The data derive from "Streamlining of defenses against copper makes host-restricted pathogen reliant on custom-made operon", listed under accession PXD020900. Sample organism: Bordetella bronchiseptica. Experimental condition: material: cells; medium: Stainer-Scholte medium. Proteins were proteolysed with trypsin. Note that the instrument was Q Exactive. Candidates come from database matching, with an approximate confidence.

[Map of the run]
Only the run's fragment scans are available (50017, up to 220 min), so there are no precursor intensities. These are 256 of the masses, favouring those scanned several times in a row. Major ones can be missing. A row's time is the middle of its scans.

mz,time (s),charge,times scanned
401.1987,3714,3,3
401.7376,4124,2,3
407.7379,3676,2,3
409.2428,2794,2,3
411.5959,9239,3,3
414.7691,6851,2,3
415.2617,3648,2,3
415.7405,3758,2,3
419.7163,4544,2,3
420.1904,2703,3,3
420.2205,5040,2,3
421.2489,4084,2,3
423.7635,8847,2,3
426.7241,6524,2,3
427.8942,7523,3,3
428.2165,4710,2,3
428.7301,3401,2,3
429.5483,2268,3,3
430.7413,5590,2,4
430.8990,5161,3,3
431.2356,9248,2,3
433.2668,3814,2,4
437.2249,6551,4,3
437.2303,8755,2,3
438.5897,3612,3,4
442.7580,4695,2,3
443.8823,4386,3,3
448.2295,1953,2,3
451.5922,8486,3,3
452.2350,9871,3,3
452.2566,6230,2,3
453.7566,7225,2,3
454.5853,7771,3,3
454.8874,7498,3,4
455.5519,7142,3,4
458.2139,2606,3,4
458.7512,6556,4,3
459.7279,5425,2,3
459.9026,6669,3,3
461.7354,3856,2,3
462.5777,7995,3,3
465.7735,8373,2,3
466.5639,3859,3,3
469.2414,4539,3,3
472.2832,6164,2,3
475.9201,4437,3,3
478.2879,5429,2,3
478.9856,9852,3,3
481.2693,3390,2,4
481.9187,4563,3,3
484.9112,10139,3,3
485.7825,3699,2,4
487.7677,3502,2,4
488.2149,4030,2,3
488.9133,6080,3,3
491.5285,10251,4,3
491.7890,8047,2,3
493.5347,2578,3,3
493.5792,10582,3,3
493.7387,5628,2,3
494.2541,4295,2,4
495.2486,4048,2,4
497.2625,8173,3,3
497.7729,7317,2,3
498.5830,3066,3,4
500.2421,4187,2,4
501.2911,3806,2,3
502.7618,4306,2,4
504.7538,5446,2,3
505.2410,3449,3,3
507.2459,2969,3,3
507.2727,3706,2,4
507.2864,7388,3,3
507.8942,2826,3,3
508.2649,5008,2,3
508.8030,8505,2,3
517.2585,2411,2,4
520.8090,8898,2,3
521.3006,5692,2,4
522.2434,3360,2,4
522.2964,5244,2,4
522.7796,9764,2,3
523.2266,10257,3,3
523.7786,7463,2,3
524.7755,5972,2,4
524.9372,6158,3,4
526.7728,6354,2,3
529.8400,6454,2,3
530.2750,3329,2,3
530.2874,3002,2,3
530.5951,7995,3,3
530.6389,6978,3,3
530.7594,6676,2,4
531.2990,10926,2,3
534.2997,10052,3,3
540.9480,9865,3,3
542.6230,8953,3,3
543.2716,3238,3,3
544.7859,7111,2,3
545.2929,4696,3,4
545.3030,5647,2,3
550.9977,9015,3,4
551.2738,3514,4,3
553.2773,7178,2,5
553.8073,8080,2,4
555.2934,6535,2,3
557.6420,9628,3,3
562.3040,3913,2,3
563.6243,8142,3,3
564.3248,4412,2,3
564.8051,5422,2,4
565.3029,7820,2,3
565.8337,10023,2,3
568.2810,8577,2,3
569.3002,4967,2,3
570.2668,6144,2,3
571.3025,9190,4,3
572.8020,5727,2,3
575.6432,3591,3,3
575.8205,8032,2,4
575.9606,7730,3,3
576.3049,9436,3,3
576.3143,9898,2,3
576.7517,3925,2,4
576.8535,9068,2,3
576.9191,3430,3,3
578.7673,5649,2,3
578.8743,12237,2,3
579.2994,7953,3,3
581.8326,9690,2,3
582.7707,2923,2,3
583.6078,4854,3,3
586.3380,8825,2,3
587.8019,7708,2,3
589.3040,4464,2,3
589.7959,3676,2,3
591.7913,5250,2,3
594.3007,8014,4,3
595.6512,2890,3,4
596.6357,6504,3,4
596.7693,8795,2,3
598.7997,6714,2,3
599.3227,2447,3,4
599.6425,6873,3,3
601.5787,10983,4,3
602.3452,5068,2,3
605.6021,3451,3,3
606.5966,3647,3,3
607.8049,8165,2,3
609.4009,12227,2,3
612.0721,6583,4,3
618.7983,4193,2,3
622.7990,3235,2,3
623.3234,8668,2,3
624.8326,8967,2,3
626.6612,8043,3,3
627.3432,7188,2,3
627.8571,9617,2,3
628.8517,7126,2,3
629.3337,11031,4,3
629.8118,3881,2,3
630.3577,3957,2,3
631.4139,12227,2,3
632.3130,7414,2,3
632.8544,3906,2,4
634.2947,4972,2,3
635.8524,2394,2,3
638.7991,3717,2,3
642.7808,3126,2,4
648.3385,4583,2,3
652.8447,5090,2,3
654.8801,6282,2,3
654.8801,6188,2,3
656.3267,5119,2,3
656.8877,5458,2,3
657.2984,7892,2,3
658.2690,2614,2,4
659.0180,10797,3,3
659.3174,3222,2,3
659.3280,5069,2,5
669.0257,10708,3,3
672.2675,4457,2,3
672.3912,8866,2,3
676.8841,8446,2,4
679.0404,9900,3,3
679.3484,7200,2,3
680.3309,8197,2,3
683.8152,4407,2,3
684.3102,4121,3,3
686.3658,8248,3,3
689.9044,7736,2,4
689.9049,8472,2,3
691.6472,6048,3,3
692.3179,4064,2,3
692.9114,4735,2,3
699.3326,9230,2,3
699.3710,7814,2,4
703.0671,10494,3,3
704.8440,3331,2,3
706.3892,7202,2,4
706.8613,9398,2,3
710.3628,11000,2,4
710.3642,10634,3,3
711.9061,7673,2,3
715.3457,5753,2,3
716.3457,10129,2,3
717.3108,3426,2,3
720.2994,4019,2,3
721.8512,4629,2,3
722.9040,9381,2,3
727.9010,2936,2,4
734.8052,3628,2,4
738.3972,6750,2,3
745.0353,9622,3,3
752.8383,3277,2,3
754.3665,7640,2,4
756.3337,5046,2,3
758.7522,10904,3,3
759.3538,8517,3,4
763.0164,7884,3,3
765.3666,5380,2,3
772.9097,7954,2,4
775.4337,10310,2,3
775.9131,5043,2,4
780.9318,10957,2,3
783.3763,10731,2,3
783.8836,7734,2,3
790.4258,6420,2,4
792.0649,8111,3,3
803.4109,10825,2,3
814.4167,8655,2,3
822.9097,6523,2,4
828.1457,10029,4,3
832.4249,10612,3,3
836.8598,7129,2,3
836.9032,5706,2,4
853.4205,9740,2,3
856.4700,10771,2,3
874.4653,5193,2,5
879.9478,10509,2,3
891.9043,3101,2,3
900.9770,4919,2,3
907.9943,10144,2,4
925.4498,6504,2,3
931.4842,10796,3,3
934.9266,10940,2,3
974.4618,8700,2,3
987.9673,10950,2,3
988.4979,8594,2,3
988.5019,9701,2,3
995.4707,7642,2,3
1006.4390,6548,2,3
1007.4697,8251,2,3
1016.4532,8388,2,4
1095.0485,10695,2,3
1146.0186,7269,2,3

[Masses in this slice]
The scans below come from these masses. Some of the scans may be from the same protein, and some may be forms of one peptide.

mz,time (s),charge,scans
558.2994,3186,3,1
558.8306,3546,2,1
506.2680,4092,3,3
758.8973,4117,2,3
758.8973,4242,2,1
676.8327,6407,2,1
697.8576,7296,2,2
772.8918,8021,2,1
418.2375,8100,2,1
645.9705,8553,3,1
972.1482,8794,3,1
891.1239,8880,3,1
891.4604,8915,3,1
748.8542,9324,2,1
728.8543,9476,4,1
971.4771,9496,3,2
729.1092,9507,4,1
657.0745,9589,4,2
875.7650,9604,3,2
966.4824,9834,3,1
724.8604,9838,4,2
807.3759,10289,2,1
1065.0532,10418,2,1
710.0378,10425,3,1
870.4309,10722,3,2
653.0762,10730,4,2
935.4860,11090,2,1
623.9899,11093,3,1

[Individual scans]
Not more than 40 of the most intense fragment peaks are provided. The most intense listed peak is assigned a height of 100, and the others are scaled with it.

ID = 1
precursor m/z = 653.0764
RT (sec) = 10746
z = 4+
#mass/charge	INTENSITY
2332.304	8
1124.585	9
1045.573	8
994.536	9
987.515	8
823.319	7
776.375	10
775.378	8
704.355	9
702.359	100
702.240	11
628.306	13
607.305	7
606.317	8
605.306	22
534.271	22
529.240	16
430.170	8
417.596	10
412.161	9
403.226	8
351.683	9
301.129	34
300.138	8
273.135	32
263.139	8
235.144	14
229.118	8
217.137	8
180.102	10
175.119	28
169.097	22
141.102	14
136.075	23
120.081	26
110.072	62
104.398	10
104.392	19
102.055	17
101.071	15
Likeliest peptide: HYEVVFIVHPDQSEQVPAMVER
Chance of being right: 99%
Fragment matches:
y1 +R: 175.119
y3 +VE: 403.226
y4 +M: 534.271
y5 +A: 605.306
y6 +P: 702.359
y6^2: 351.683
b2 +HY: 301.129
b3 +E: 430.170
b4 +V: 529.240
b5 +V: 628.306
b6 +F: 775.378
b8 +IV: 987.515
b9 +H: 1124.585
b13^2: 776.375
b3-18: 412.161
a2: 273.135
internal PA-28: 141.102
internal PA: 169.097
internal EV: 229.118
internal PAM: 300.138
immonium Q: 101.071
immonium E: 102.055
immonium H: 110.072
immonium F: 120.081
immonium Y: 136.075

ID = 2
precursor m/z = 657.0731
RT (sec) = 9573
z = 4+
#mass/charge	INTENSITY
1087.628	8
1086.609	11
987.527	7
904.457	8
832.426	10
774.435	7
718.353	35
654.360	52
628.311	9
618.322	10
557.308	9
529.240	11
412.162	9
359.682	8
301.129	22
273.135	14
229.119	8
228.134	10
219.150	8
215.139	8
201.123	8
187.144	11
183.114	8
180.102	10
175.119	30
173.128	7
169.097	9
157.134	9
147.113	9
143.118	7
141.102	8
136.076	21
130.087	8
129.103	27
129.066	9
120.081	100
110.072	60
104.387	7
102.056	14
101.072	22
Against scan 1, this peptide measures about 15.99 Da heavier. Shared peaks include scan 1's b2, b4, b5, b8 and y1. Shifted by that mass, divided by the ion's charge: scan 1's y6 to 718.353, y6^2 to 359.682.
Likeliest peptide: HYEVVFIVHPDQSEQVPAM(ox)VER
Chance of being right: 90%
Fragment matches:
y1 +R: 175.119
y6: 718.353
y6^2: 359.682
b2 +HY: 301.129
b4 +EV: 529.240
b5 +V: 628.311
b8 +FIV: 987.527
y5-64: 557.308
y6-64: 654.360
b3-18: 412.162
a2: 273.135
internal PA-28: 141.102
internal PA: 169.097
internal EV-28: 201.123
internal QV: 228.134
internal EV: 229.119
immonium Q: 101.072
immonium E: 102.056
immonium H: 110.072
immonium F: 120.081
immonium Y: 136.076

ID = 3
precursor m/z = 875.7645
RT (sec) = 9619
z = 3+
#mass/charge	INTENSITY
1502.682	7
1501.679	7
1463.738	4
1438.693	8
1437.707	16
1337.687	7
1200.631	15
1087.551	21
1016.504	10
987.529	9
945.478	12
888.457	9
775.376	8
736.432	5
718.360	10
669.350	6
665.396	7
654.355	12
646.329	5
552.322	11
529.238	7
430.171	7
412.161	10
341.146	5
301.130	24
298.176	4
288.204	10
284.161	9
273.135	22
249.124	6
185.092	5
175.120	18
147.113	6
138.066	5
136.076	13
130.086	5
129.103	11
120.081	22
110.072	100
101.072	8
The same neutral mass as scan 2, at another charge. Shared peaks include that scan's b2, b4, b8, y1 and y6.
Likeliest peptide: HYEVVFIVHPDQSEQVPAM(ox)VER
Chance of being right: 90%
Fragment matches:
y1 +R: 175.120
y6: 718.360
y8 +QV: 945.478
y13: 1501.679
b2 +HY: 301.130
b3 +E: 430.171
b4 +V: 529.238
b6 +VF: 775.376
b7 +I: 888.457
b8 +V: 987.529
y6-64: 654.355
b3-18: 412.161
a2: 273.135
internal PDQ: 341.146
immonium Q: 101.072
immonium H: 110.072
immonium F: 120.081
immonium Y: 136.076
y13 M+1: 1502.682

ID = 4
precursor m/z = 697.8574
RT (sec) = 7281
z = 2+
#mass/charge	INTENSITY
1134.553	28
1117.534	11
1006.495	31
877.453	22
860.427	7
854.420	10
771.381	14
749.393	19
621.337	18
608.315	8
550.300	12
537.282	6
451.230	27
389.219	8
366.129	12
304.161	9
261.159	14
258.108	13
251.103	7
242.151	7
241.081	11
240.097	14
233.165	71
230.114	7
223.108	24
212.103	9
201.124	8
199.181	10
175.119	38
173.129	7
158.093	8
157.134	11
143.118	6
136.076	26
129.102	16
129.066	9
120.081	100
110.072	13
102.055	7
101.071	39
Likeliest peptide: FIQEQQAVFER
Chance of being right: 99%
Fragment matches:
y1 +R: 175.119
y2 +E: 304.161
y3 +F: 451.230
y4 +V: 550.300
y5 +A: 621.337
y6 +Q: 749.393
y7 +Q: 877.453
y8 +E: 1006.495
y9 +Q: 1134.553
b2 +FI: 261.159
b3 +Q: 389.219
y1-17: 158.093
y7-17: 860.427
y9-17: 1117.534
a2: 233.165
internal QE-28: 230.114
internal QE-18: 240.097
internal IQ: 242.151
internal QE: 258.108
immonium Q: 101.071
immonium E: 102.055
immonium F: 120.081

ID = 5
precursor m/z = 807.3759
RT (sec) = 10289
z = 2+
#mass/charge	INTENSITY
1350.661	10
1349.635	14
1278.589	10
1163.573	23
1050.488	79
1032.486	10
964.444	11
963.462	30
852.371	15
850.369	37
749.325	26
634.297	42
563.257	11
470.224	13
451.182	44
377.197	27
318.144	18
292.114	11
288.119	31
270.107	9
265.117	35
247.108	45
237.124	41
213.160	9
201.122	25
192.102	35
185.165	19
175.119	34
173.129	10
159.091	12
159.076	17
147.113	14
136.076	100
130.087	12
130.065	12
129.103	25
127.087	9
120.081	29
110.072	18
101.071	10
Likeliest peptide: YTADISLTDAADMAR
Chance of being right: 99%
Fragment matches:
y1 +R: 175.119
y3 +MA: 377.197
y5 +AD: 563.257
y6 +A: 634.297
y7 +D: 749.325
y8 +T: 850.369
y9 +L: 963.462
y10 +S: 1050.488
y11 +I: 1163.573
y12 +D: 1278.589
y13 +A: 1349.635
b2 +YT: 265.117
b4 +AD: 451.182
y10-18: 1032.486
b2-18: 247.108
b3-18: 318.144
a2: 237.124
internal IS-28: 173.129
internal IS: 201.122
internal TAD-18: 270.107
internal TAD: 288.119
immonium Y: 136.076

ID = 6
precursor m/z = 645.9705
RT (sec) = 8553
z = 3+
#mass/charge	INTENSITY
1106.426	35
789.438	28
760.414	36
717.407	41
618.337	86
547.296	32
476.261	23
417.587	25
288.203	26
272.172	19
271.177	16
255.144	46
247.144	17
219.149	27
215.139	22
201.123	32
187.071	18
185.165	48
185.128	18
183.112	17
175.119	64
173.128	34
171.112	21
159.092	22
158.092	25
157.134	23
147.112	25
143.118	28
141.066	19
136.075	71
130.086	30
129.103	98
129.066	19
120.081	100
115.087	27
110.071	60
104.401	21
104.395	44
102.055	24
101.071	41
Likeliest peptide: YM(ox)EHNASAADIVAAGFPR
Chance of being right: 90%
Fragment matches:
y1 +R: 175.119
y2 +P: 272.172
y4 +GF: 476.261
y5 +A: 547.296
y6 +A: 618.337
y7 +V: 717.407
b10: 1106.426
y1-17: 158.092
y2-17: 255.144
internal AG-28: 101.071
internal AG: 129.066
internal VA-28: 143.118
internal VA: 171.112
internal AD: 187.071
immonium E: 102.055
immonium H: 110.071
immonium F: 120.081
immonium Y: 136.075

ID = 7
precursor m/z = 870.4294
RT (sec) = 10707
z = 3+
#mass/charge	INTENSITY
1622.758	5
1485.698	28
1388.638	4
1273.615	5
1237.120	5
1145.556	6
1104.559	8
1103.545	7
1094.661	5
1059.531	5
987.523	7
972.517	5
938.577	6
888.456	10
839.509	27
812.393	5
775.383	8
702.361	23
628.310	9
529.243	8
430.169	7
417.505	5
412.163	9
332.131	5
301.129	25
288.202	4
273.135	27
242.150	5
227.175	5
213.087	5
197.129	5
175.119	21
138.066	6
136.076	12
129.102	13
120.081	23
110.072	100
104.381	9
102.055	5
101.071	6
Same neutral mass as scan 1, at another charge. Shared peaks include scan 1's b2, b3, b4, b5, b6, b8, y1 and y6.
Likeliest peptide: HYEVVFIVHPDQSEQVPAMVER
Chance of being right: 99%
Fragment matches:
y1 +R: 175.119
y6: 702.361
y10: 1145.556
y11 +Q: 1273.615
y12 +D: 1388.638
y13 +P: 1485.698
y14 +H: 1622.758
b2 +HY: 301.129
b3 +E: 430.169
b4 +V: 529.243
b5 +V: 628.310
b6 +F: 775.383
b7 +I: 888.456
b8 +V: 987.523
b3-18: 412.163
a2: 273.135
internal VP: 197.129
internal PD: 213.087
immonium Q: 101.071
immonium E: 102.055
immonium H: 110.072
immonium F: 120.081
immonium Y: 136.076

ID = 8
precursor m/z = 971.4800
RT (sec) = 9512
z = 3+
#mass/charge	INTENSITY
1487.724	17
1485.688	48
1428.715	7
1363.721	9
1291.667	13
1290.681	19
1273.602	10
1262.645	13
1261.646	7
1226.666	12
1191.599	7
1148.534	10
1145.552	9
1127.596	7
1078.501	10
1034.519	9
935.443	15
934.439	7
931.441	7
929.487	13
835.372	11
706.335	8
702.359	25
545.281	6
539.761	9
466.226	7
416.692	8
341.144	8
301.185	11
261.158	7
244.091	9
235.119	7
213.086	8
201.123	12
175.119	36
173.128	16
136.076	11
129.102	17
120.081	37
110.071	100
Against scan 1, this peptide measures about 303.14 Da heavier. Shared peaks include that scan's y1 and y6. Moved by the same mass: that scan's b5 to 931.441 (b7 here), b6 to 1078.501 (b8 here).
Likeliest peptide: M(ox)RHYEVVFIVHPDQSEQVPAMVER
Chance of being right: 90%
Fragment matches:
y1 +R: 175.119
y6: 702.359
y8 +QV: 929.487
y10 +SE: 1145.552
y13 +PDQ: 1485.688
b6^2: 416.692
b7 +V: 931.441
b7^2: 466.226
b8 +F: 1078.501
b8^2: 539.761
b9 +I: 1191.599
b9-64: 1127.596
b10-64: 1226.666
b11-64: 1363.721
internal PD: 213.086
internal HP: 235.119
internal DQ: 244.091
internal FI: 261.158
internal PDQ: 341.144
immonium H: 110.071
immonium F: 120.081
immonium Y: 136.076

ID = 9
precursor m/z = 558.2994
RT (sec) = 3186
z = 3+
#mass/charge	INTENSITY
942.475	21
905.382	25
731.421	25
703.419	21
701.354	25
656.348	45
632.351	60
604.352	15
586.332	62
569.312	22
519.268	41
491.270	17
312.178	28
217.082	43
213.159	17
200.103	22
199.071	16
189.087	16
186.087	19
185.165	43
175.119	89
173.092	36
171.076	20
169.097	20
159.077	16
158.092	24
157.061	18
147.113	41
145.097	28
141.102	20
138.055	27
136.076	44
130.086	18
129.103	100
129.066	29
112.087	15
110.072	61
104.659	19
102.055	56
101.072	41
Likeliest peptide: RYQALVTGQSGTVHR
Chance of being right: 99%
Fragment matches:
y1 +R: 175.119
y2 +H: 312.178
y5 +GTV: 569.312
y6 +S: 656.348
y9 +TGQ: 942.475
b4: 519.268
b5 +L: 632.351
b6 +V: 731.421
y1-17: 158.092
a4: 491.270
immonium Q: 101.072
immonium H: 110.072
immonium R-17: 112.087
immonium Y: 136.076

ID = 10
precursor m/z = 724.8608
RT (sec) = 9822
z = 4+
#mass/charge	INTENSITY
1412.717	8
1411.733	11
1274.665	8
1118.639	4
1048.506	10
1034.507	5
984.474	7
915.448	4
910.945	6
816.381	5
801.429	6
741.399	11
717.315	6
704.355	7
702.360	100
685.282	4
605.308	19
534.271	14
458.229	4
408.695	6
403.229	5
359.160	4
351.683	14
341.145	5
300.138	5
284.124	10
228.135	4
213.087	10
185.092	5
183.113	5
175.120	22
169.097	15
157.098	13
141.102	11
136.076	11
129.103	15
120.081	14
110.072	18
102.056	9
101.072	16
Relative to scan 8, the neutral mass is about 16.00 Da lighter. The peaks in common include that scan's y1 and y6. Moved by the same mass, divided by the ion's charge: scan 8's b6^2 to 408.695, b7 to 915.448, b7^2 to 458.229.
Likeliest peptide: MRHYEVVFIVHPDQSEQVPAMVER
Chance of being right: 99%
Fragment matches:
y1 +R: 175.120
y3 +VE: 403.229
y4 +M: 534.271
y5 +A: 605.308
y6 +P: 702.360
y6^2: 351.683
y7 +V: 801.429
b5: 717.315
b5^2: 359.160
b6 +V: 816.381
b6^2: 408.695
b7 +V: 915.448
b7^2: 458.229
b10 +FIV: 1274.665
b11 +H: 1411.733
b16^2: 984.474
b17^2 +Q: 1048.506
b15-18^2: 910.945
internal PA-28: 141.102
internal PA: 169.097
internal PD-28: 185.092
internal PD: 213.087
internal QV: 228.135
internal PAM: 300.138
internal PDQ: 341.145
internal PDQSEQ: 685.282
immonium Q: 101.072
immonium E: 102.056
immonium H: 110.072
immonium F: 120.081
immonium Y: 136.076

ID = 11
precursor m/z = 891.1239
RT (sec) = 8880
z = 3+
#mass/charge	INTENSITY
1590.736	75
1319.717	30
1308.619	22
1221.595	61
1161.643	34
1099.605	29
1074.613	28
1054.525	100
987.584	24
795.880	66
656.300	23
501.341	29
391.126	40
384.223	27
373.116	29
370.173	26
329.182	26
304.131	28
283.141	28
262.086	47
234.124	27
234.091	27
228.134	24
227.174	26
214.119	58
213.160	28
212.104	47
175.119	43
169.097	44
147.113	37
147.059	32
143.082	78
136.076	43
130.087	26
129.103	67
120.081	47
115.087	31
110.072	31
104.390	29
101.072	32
Likeliest peptide: AAAADGAQVLLVPNASPYNTGKQEER via the M+1 peak
Chance of being right: 90%
Fragment matches:
y1 +R: 175.119
y10: 1221.595
y11 +S: 1308.619
y14^2 +PNA: 795.880
b2 +AA: 143.082
b3 +A: 214.119
b8: 656.300
a2: 115.087
internal PNA: 283.141
internal PNAS: 370.173
immonium Q: 101.072
immonium Y: 136.076

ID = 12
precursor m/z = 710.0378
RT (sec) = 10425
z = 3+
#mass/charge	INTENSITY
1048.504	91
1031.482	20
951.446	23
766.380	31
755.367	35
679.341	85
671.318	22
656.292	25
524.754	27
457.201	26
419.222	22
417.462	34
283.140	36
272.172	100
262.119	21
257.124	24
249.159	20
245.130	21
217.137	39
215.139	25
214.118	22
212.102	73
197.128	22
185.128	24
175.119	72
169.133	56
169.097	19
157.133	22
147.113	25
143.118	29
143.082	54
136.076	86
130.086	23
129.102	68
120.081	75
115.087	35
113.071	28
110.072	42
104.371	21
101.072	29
Likeliest peptide: AAAADGAQVLLVPNASPYNTGK
Chance of being right: 99%
Fragment matches:
y1 +K: 147.113
y4 +NTG: 419.222
y6 +PY: 679.341
y7 +S: 766.380
y9 +NA: 951.446
y10 +P: 1048.504
y10^2: 524.754
b2 +AA: 143.082
b3 +A: 214.118
b6 +ADG: 457.201
b8 +AQ: 656.292
b9 +V: 755.367
y1-18: 129.102
y1-17: 130.086
y5-17^2: 283.140
y10-17: 1031.482
a2: 115.087
internal VP-28: 169.133
internal VP: 197.128
internal PN: 212.102
internal GAQ: 257.124
immonium Q: 101.072
immonium Y: 136.076

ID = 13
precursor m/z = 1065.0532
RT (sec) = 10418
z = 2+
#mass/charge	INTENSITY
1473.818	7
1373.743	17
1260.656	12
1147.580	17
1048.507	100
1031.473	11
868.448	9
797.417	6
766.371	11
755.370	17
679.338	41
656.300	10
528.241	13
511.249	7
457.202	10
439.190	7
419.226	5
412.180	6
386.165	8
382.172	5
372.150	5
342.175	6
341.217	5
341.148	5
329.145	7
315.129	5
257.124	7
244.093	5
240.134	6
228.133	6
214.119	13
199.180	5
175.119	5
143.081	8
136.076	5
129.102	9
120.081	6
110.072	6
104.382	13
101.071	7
Likeliest peptide: AAAADGAQVLLVPNASPYNTGK via the M+1 peak
Chance of being right: 99%
Fragment matches:
y4: 419.226
y6 +PY: 679.338
y7 +S: 766.371
y10 +PNA: 1048.507
y11 +V: 1147.580
y12 +L: 1260.656
y13 +L: 1373.743
b2 +AA: 143.081
b3 +A: 214.119
b6 +ADG: 457.202
b7 +A: 528.241
b8 +Q: 656.300
b9 +V: 755.370
b10 +L: 868.448
y1-18: 129.102
y10-17: 1031.473
b5-18: 382.172
b6-18: 439.190
internal QV: 228.133
internal ADG: 244.093
internal GAQ: 257.124
internal AADG: 315.129
internal AAAD: 329.145
internal QVL: 341.217
internal DGAQ: 372.150
immonium Q: 101.071
immonium Y: 136.076

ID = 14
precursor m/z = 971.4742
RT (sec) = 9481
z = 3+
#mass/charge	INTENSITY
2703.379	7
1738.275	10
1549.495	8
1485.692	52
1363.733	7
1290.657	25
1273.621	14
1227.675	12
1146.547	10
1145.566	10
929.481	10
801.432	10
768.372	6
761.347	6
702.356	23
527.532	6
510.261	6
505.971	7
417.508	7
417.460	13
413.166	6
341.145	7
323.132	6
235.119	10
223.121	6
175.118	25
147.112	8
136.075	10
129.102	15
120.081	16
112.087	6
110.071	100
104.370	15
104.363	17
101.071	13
The same precursor as scan 8. The peaks in common include scan 8's y1, y6, y8, y10 and y13.
Likeliest peptide: M(ox)RHYEVVFIVHPDQSEQVPAMVER
Chance of being right: 90%
Fragment matches:
y1 +R: 175.118
y6: 702.356
y7 +V: 801.432
y8 +Q: 929.481
y10 +SE: 1145.566
y11 +Q: 1273.621
y13 +PD: 1485.692
b10: 1290.657
b6-64: 768.372
internal HP: 235.119
internal PDQ: 341.145
immonium Q: 101.071
immonium H: 110.071
immonium R-17: 112.087
immonium F: 120.081
immonium Y: 136.075

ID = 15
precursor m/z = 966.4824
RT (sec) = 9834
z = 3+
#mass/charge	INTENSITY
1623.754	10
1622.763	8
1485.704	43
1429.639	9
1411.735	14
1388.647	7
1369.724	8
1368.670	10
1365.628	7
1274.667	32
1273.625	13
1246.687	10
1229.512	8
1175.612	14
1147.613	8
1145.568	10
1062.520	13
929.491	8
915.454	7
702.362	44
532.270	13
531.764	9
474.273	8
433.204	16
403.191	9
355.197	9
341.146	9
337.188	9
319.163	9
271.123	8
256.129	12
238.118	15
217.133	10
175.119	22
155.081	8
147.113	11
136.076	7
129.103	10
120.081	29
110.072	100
Likeliest peptide: MRHYEVVFIVHPDQSEQVPAMVER via the M+1 peak
Chance of being right: 90%
Fragment matches:
y1 +R: 175.119
y6: 702.362
y8 +QV: 929.491
y10 +SE: 1145.568
y11 +Q: 1273.625
y12 +D: 1388.647
y13 +P: 1485.704
y14 +H: 1622.763
b7: 915.454
b8 +F: 1062.520
b8^2: 531.764
b9 +I: 1175.612
b10 +V: 1274.667
b11 +H: 1411.735
b2-17: 271.123
a9: 1147.613
a10: 1246.687
internal PDQ: 341.146
immonium H: 110.072
immonium F: 120.081
immonium Y: 136.076
b8^2 M+1: 532.270
y14 M+1: 1623.754

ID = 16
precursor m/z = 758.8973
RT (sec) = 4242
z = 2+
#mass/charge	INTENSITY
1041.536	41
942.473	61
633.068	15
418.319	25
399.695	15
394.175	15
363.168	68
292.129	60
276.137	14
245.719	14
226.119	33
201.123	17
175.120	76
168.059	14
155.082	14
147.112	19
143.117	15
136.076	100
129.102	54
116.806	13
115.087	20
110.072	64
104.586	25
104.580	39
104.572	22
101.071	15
Against scan 9, the neutral mass is about 156.10 Da lighter. The peaks in common include that scan's y1 and y9. Moved by the same mass: scan 9's b4 to 363.168 (b3 here).
Likeliest peptide: YQALVTGQSGTVHR
Chance of being right: 90%
Fragment matches:
y1 +R: 175.120
y9: 942.473
y10 +V: 1041.536
b2 +YQ: 292.129
b3 +A: 363.168
internal VT: 201.123
immonium Q: 101.071
immonium H: 110.072
immonium Y: 136.076

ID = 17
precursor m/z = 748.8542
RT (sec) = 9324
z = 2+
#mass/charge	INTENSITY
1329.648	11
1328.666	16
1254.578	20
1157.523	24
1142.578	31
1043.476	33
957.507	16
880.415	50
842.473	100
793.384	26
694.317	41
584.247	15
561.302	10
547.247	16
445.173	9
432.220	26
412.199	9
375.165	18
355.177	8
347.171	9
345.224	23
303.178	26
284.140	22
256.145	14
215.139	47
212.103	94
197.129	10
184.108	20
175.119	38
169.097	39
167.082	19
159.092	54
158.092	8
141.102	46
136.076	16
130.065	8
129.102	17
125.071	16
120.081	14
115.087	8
Likeliest peptide: ELPNYSVFDEQR
Chance of being right: 99%
Fragment matches:
y1 +R: 175.119
y2 +Q: 303.178
y3 +E: 432.220
y4 +D: 547.247
y5 +F: 694.317
y6 +V: 793.384
y7 +S: 880.415
y8 +Y: 1043.476
y9 +N: 1157.523
y10 +P: 1254.578
y1-17: 158.092
a2: 215.139
internal PNY: 375.165
immonium F: 120.081
immonium Y: 136.076

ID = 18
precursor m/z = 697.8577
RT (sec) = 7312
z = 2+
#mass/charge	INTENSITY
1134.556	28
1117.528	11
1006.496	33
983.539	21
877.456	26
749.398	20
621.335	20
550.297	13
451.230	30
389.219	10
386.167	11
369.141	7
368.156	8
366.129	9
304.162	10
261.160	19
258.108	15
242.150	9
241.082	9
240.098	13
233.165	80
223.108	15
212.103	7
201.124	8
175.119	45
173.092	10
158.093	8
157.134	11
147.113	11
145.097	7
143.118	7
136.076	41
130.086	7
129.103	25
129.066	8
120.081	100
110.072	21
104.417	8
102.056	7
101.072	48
Same precursor as scan 4. The peaks in common include that scan's y2, y3, y4, y5, y6, y7, y8 and y9.
Likeliest peptide: FIQEQQAVFER
Chance of being right: 99%
Fragment matches:
y1 +R: 175.119
y2 +E: 304.162
y3 +F: 451.230
y4 +V: 550.297
y5 +A: 621.335
y6 +Q: 749.398
y7 +Q: 877.456
y8 +E: 1006.496
y9 +Q: 1134.556
b2 +FI: 261.160
b3 +Q: 389.219
y1-17: 158.093
y9-17: 1117.528
a2: 233.165
internal QE-18: 240.098
internal IQ: 242.150
internal QE: 258.108
internal QEQ-18: 368.156
internal QEQ: 386.167
immonium Q: 101.072
immonium E: 102.056
immonium F: 120.081

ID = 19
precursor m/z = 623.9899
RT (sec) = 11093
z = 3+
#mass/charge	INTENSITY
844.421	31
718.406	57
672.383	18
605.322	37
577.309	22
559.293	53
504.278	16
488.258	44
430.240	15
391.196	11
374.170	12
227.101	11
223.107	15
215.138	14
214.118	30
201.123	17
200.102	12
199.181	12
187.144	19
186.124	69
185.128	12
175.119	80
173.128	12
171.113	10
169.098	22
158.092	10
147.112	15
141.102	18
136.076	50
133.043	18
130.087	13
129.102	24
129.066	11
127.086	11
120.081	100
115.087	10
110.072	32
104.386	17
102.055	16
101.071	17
Likeliest peptide: VGIAQINAC(cam)VGDLAGNAAR
Chance of being right: 90%
Fragment matches:
y1 +R: 175.119
y5: 488.258
y6 +A: 559.293
y7 +L: 672.383
y9 +GD: 844.421
y1-17: 158.092
a2: 129.102
immonium Q: 101.071
immonium C(cam): 133.043
Looks chimeric with: NVSDGIAHVHASFNNTIITITDR, 4+, precursor 624.57. Ions: b2 214.118, y3 391.196, y4 504.278, y5 605.322, y6 718.406

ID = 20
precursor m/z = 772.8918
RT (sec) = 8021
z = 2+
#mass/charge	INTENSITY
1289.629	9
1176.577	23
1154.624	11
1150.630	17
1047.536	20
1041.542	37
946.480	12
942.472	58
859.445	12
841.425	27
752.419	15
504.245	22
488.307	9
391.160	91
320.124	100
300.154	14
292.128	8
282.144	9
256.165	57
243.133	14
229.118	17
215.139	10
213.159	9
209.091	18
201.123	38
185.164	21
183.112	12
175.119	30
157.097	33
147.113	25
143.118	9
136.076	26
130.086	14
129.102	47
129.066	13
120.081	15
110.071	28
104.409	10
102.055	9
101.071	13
Likeliest peptide: (fo)-YQALVTGQSGTVHR
Chance of being right: 40%
Fragment matches:
y1 +R: 175.119
y8: 841.425
y9 +T: 942.472
y10 +V: 1041.542
y11 +L: 1154.624
b2 +(fo)-YQ: 320.124
b3 +A: 391.160
b4 +L: 504.245
a2: 292.128
internal VT-18: 183.112
internal LV-28: 185.164
internal VT: 201.123
internal LV: 213.159
immonium Q: 101.071
immonium H: 110.071
immonium Y: 136.076

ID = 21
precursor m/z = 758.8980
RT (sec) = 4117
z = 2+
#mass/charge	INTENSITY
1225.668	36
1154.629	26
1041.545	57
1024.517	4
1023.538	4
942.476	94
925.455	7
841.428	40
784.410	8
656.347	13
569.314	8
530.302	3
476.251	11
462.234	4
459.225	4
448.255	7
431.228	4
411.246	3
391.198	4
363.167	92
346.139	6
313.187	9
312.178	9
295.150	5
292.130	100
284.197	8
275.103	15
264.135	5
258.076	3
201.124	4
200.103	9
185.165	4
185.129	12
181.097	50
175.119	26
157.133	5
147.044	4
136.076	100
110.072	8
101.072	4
The same precursor as scan 16, but 2 min earlier. Shared peaks include scan 16's b2, b3, y1, y9 and y10.
Likeliest peptide: YQALVTGQSGTVHR
Chance of being right: 99%
Fragment matches:
y1 +R: 175.119
y2 +H: 312.178
y3 +V: 411.246
y5 +GT: 569.314
y6 +S: 656.347
y7 +Q: 784.410
y8 +G: 841.428
y9 +T: 942.476
y10 +V: 1041.545
y11 +L: 1154.629
y12 +A: 1225.668
b2 +YQ: 292.130
b3 +A: 363.167
b4 +L: 476.251
y2-17: 295.150
y9-17: 925.455
y10-18: 1023.538
y10-17: 1024.517
b2-17: 275.103
b3-17: 346.139
b4-17: 459.225
a2: 264.135
a4: 448.255
internal AL-28: 157.133
internal AL: 185.129
internal QA: 200.103
internal VT: 201.124
internal ALV: 284.197
internal QAL: 313.187
immonium Q: 101.072
immonium H: 110.072
immonium Y: 136.076

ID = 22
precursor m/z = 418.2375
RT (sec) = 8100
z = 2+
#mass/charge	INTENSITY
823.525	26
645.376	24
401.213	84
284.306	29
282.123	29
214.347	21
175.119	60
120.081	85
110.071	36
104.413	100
Likeliest peptide: none found

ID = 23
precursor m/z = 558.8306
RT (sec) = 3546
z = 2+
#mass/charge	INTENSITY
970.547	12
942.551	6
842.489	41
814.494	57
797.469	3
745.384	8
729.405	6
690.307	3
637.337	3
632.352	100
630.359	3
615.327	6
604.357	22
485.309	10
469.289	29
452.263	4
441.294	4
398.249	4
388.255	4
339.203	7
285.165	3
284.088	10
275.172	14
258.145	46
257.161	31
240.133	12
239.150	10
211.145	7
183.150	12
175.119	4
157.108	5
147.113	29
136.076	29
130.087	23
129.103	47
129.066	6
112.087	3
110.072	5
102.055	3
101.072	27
Likeliest peptide: RQLAYPIQK
Chance of being right: 99%
Fragment matches:
y1 +K: 147.113
y2 +Q: 275.172
y3 +I: 388.255
y4 +P: 485.309
b2 +RQ: 285.165
b3 +L: 398.249
b4 +A: 469.289
b5 +Y: 632.352
b6 +P: 729.405
b7 +I: 842.489
b8 +Q: 970.547
y1-18: 129.103
y1-17: 130.087
y2-18: 257.161
y2-17: 258.145
b4-17: 452.263
b5-17: 615.327
a4: 441.294
a5: 604.357
a7: 814.494
a8: 942.551
internal PI-28: 183.150
internal PI: 211.145
internal PIQ: 339.203
immonium Q: 101.072
immonium R-17: 112.087
immonium Y: 136.076

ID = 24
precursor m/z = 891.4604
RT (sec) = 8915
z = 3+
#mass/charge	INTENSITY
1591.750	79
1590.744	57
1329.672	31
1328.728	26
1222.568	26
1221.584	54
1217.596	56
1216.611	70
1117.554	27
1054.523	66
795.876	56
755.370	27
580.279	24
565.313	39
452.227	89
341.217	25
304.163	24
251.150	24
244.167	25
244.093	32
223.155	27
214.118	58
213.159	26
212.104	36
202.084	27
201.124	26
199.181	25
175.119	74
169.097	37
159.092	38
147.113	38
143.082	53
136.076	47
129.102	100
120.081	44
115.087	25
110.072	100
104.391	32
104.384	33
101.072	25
Likeliest peptide: AAAADGAQVLLVPNASPYNTGKQEER via the M+2 peak
Chance of being right: 90%
Fragment matches:
y1 +R: 175.119
y2 +E: 304.163
y10: 1221.584
y14: 1590.744
y14^2: 795.876
b2 +AA: 143.082
b3 +A: 214.118
b9: 755.370
a2: 115.087
internal ADG: 244.093
internal QVL: 341.217
immonium Q: 101.072
immonium Y: 136.076
y14 M+1: 1591.750

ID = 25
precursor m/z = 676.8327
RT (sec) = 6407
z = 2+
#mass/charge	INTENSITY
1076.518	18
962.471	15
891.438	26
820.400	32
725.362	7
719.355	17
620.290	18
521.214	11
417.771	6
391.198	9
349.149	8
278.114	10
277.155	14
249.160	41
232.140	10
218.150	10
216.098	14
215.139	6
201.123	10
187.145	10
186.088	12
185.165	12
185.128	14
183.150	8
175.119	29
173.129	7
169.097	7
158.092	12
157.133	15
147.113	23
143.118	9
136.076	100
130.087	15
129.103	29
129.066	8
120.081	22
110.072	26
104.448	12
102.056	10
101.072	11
Likeliest peptide: LYNAATVVC(cam)EGR
Chance of being right: 99%
Fragment matches:
y1 +R: 175.119
y2 +G: 232.140
y4 +C(cam)E: 521.214
y6 +VV: 719.355
y7 +T: 820.400
y8 +A: 891.438
y9 +A: 962.471
y10 +N: 1076.518
b2 +LY: 277.155
b3 +N: 391.198
y1-17: 158.092
a2: 249.160
internal TV-28: 173.129
internal NA: 186.088
internal TV: 201.123
internal YN: 278.114
internal YNA: 349.149
immonium E: 102.056
immonium Y: 136.076

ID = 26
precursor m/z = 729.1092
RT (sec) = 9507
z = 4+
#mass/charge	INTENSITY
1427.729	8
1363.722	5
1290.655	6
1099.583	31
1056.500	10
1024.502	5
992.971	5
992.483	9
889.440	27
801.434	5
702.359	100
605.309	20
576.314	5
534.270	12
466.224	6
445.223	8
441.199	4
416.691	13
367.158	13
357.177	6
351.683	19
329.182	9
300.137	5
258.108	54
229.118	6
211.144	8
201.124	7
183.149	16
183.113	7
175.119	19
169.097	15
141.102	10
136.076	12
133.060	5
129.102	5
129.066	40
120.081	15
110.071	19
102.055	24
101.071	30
Likeliest peptide: M(ox)RHYEVVFIVHPDQSEQVPAMVER via the M+1 peak
Chance of being right: 98%
Fragment matches:
y1 +R: 175.119
y4 +MVE: 534.270
y5 +A: 605.309
y6 +P: 702.359
y6^2: 351.683
y7 +V: 801.434
b3 +M(ox)RH: 441.199
b5^2 +YE: 367.158
b6^2 +V: 416.691
b7^2 +V: 466.224
b10 +FIV: 1290.655
b11 +H: 1427.729
b16^2: 992.483
b17^2 +Q: 1056.500
b11-64: 1363.722
internal PA-28: 141.102
internal PA: 169.097
internal EV-28: 201.124
internal EV: 229.118
internal EQ: 258.108
internal PAM: 300.137
internal EQV: 357.177
immonium Q: 101.071
immonium E: 102.055
immonium H: 110.071
immonium F: 120.081
immonium Y: 136.076

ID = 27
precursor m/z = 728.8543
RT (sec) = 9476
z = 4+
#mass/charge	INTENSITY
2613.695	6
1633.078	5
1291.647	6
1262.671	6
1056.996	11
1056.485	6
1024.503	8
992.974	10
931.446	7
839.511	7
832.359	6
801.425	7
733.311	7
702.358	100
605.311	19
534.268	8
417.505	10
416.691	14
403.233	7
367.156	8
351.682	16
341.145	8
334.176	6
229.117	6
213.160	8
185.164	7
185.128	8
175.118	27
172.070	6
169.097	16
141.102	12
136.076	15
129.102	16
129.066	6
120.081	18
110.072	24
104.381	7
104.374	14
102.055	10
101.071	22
Same neutral mass as scan 14, at another charge and at about the same time. Recurring here: that scan's y1, y6 and y7.
Likeliest peptide: M(ox)RHYEVVFIVHPDQSEQVPAMVER
Chance of being right: 90%
Fragment matches:
y1 +R: 175.118
y3 +VE: 403.233
y4 +M: 534.268
y5 +A: 605.311
y6 +P: 702.358
y6^2: 351.682
y7 +V: 801.425
b5: 733.311
b5^2: 367.156
b6^2 +V: 416.691
b7 +V: 931.446
b17^2: 1056.485
internal PA-28: 141.102
internal PA: 169.097
internal IV-28: 185.164
internal IV: 213.160
internal EV: 229.117
internal PDQ: 341.145
immonium Q: 101.071
immonium E: 102.055
immonium H: 110.072
immonium F: 120.081
immonium Y: 136.076

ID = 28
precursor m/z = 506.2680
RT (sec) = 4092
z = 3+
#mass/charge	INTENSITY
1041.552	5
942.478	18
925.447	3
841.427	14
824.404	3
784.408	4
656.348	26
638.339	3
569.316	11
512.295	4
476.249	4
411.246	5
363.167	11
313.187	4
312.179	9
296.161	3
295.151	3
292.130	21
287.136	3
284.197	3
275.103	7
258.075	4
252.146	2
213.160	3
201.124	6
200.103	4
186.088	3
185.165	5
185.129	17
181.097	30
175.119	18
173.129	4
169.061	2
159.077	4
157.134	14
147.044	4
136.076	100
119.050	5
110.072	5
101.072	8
Same neutral mass as scan 21, in a different charge state and at about the same time. Recurring here: that scan's y2, y3, y5, y6, y7, y8, y9 and y10.
Likeliest peptide: YQALVTGQSGTVHR
Chance of being right: 99%
Fragment matches:
y1 +R: 175.119
y2 +H: 312.179
y3 +V: 411.246
y4 +T: 512.295
y5 +G: 569.316
y6 +S: 656.348
y7 +Q: 784.408
y8 +G: 841.427
y9 +T: 942.478
y10 +V: 1041.552
b2 +YQ: 292.130
b3 +A: 363.167
b4 +L: 476.249
y2-17: 295.151
y6-18: 638.339
y8-17: 824.404
y9-17: 925.447
b2-17: 275.103
internal AL-28: 157.134
internal TG: 159.077
internal VT-28: 173.129
internal AL: 185.129
internal LV-28: 185.165
internal GQ: 186.088
internal QA: 200.103
internal VT: 201.124
internal LV: 213.160
internal ALV: 284.197
internal TGQ: 287.136
internal QAL: 313.187
immonium Q: 101.072
immonium H: 110.072
immonium Y: 136.076

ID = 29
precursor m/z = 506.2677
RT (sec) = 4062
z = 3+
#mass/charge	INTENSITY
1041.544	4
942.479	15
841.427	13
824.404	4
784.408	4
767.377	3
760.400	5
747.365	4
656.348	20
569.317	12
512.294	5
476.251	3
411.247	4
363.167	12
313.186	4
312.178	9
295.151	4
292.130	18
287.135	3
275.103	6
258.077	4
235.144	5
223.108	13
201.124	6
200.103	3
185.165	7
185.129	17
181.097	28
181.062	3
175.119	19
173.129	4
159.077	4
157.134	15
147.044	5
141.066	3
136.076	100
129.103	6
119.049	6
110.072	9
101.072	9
The same neutral mass as scan 21, in a different charge state. Recurring here: scan 21's y2, y3, y5, y6, y7, y8, y9 and y10.
Likeliest peptide: YQALVTGQSGTVHR
Chance of being right: 99%
Fragment matches:
y1 +R: 175.119
y2 +H: 312.178
y3 +V: 411.247
y4 +T: 512.294
y5 +G: 569.317
y6 +S: 656.348
y7 +Q: 784.408
y8 +G: 841.427
y9 +T: 942.479
y10 +V: 1041.544
b2 +YQ: 292.130
b3 +A: 363.167
b4 +L: 476.251
y2-17: 295.151
y7-17: 767.377
y8-17: 824.404
b2-17: 275.103
internal TG-18: 141.066
internal AL-28: 157.134
internal TG: 159.077
internal VT-28: 173.129
internal AL: 185.129
internal QA: 200.103
internal VT: 201.124
internal TGQ: 287.135
internal QAL: 313.186
immonium Q: 101.072
immonium H: 110.072
immonium Y: 136.076

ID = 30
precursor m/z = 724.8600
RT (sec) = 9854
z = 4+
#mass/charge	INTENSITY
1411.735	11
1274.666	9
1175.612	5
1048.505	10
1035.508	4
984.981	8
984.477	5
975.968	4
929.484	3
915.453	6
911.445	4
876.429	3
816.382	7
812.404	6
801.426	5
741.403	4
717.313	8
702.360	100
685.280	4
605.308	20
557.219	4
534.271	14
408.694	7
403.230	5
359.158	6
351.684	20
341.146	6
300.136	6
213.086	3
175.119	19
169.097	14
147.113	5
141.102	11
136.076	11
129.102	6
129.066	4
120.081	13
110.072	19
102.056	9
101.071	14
The same precursor as scan 10. Recurring here: that scan's b17^2, y1, y3, y4, y5, y6, y6^2 and y7.
Likeliest peptide: MRHYEVVFIVHPDQSEQVPAMVER
Chance of being right: 99%
Fragment matches:
y1 +R: 175.119
y3 +VE: 403.230
y4 +M: 534.271
y5 +A: 605.308
y6 +P: 702.360
y6^2: 351.684
y7 +V: 801.426
y8 +Q: 929.484
b5: 717.313
b5^2: 359.158
b6 +V: 816.382
b6^2: 408.694
b7 +V: 915.453
b9 +FI: 1175.612
b10 +V: 1274.666
b11 +H: 1411.735
b13^2 +PD: 812.404
b14^2 +Q: 876.429
b16^2 +SE: 984.477
b17^2 +Q: 1048.505
b15-17^2: 911.445
b16-17^2: 975.968
internal PA-28: 141.102
internal PA: 169.097
internal PD: 213.086
internal PAM: 300.136
internal PDQ: 341.146
internal PDQSE: 557.219
internal PDQSEQ: 685.280
immonium Q: 101.071
immonium E: 102.056
immonium H: 110.072
immonium F: 120.081
immonium Y: 136.076
b16^2 M+1: 984.981

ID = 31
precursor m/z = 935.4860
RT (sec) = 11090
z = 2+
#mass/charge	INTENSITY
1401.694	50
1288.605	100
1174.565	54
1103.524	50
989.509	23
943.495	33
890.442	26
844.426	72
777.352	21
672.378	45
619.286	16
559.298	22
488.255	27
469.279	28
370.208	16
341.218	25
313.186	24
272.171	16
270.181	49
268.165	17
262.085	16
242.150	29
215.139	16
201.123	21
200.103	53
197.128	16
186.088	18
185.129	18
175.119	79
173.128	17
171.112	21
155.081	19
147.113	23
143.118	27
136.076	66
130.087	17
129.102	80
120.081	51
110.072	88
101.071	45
Same neutral mass as scan 19, at another charge and at about the same time. The peaks in common include scan 19's y1, y5, y6, y7 and y9.
Likeliest peptide: VGIAQINAC(cam)VGDLAGNAAR
Chance of being right: 99%
Fragment matches:
y1 +R: 175.119
y5: 488.255
y6 +A: 559.298
y7 +L: 672.378
y9 +GD: 844.426
y10 +V: 943.495
y11 +C(cam): 1103.524
y12 +A: 1174.565
y13 +N: 1288.605
y14 +I: 1401.694
b3 +VGI: 270.181
b4 +A: 341.218
b5 +Q: 469.279
a2: 129.102
internal GI-28: 143.118
internal GI: 171.112
internal IA: 185.129
internal NA: 186.088
internal AQ: 200.103
internal QI: 242.150
internal IAQ: 313.186
internal GIAQ: 370.208
immonium Q: 101.071

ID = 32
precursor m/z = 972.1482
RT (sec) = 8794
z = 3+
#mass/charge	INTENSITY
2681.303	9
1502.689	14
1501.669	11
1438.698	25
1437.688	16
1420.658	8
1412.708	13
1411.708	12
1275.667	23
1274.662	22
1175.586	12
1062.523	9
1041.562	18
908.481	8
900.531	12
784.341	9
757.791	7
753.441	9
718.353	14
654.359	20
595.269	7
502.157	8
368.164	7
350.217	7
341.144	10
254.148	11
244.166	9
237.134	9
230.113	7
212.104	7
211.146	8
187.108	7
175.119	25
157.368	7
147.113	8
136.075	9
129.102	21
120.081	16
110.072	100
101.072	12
Likeliest peptide: MRHYEVVFIVHPDQSEQVPAM(ox)VER via the M+2 peak
Chance of being right: 85%
Fragment matches:
y1 +R: 175.119
y6: 718.353
y13: 1501.669
b8: 1062.523
b9 +I: 1175.586
b10 +V: 1274.662
b11 +H: 1411.708
y13-64: 1437.688
internal VH: 237.134
internal PDQ: 341.144
internal IVH: 350.217
immonium Q: 101.072
immonium H: 110.072
immonium F: 120.081
immonium Y: 136.075
b10 M+1: 1275.667
b11 M+1: 1412.708
y13-64 M+1: 1438.698

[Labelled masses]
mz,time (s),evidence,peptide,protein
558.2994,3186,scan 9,RYQALVTGQSGTVHR,rpsF
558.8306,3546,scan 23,RQLAYPIQK,rpsF
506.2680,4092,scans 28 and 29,YQALVTGQSGTVHR,rpsF
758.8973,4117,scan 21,YQALVTGQSGTVHR,rpsF
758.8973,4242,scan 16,YQALVTGQSGTVHR,rpsF
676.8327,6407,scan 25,LYNAATVVC(cam)EGR,nadE
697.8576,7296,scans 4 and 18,FIQEQQAVFER,nadE
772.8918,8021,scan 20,(fo)-YQALVTGQSGTVHR (only a guess),"rpsF, if the peptide is right"
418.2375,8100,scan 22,unassigned,-
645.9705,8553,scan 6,YM(ox)EHNASAADIVAAGFPR,nadE
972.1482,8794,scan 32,MRHYEVVFIVHPDQSEQVPAM(ox)VER via the M+2 peak,rpsF
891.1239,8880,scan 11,AAAADGAQVLLVPNASPYNTGKQEER via the M+1 peak,nadE
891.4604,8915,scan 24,AAAADGAQVLLVPNASPYNTGKQEER via the M+2 peak,nadE
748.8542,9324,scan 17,ELPNYSVFDEQR,nadE
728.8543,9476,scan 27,M(ox)RHYEVVFIVHPDQSEQVPAMVER,rpsF
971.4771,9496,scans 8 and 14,M(ox)RHYEVVFIVHPDQSEQVPAMVER,rpsF
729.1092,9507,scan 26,M(ox)RHYEVVFIVHPDQSEQVPAMVER via the M+1 peak,rpsF
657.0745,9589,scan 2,HYEVVFIVHPDQSEQVPAM(ox)VER,rpsF
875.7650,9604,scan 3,HYEVVFIVHPDQSEQVPAM(ox)VER,rpsF
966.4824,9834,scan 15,MRHYEVVFIVHPDQSEQVPAMVER via the M+1 peak,rpsF
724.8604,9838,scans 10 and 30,MRHYEVVFIVHPDQSEQVPAMVER,rpsF
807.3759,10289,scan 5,YTADISLTDAADMAR,nadE
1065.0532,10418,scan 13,AAAADGAQVLLVPNASPYNTGK via the M+1 peak,nadE
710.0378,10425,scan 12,AAAADGAQVLLVPNASPYNTGK,nadE
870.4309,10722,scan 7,HYEVVFIVHPDQSEQVPAMVER,rpsF
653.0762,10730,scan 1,HYEVVFIVHPDQSEQVPAMVER,rpsF
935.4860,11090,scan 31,VGIAQINAC(cam)VGDLAGNAAR,nadE
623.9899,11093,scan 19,VGIAQINAC(cam)VGDLAGNAAR,nadE

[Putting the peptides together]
- Scans 1, 2, 3, 7, 8, 9, 10, 14, 15, 16, 21, 23, 26, 27, 28, 29, 30 and 32: 5 peptides of Small ribosomal subunit protein bS6 (rpsF, Q7WL35). These scans cover residues 1-38 and 45-53 of its 126 residues. Scan 20 may belong here too.
- Scans 4, 5, 6, 11, 12, 13, 17, 18, 19, 24, 25 and 31: 8 peptides of Glutamine-dependent NAD(+) synthetase (nadE, A0ABR4RF36). These scans cover residues 6-24, 61-71, 96-107, 116-127, 161-186, 323-337 and 480-497 of its 544 residues.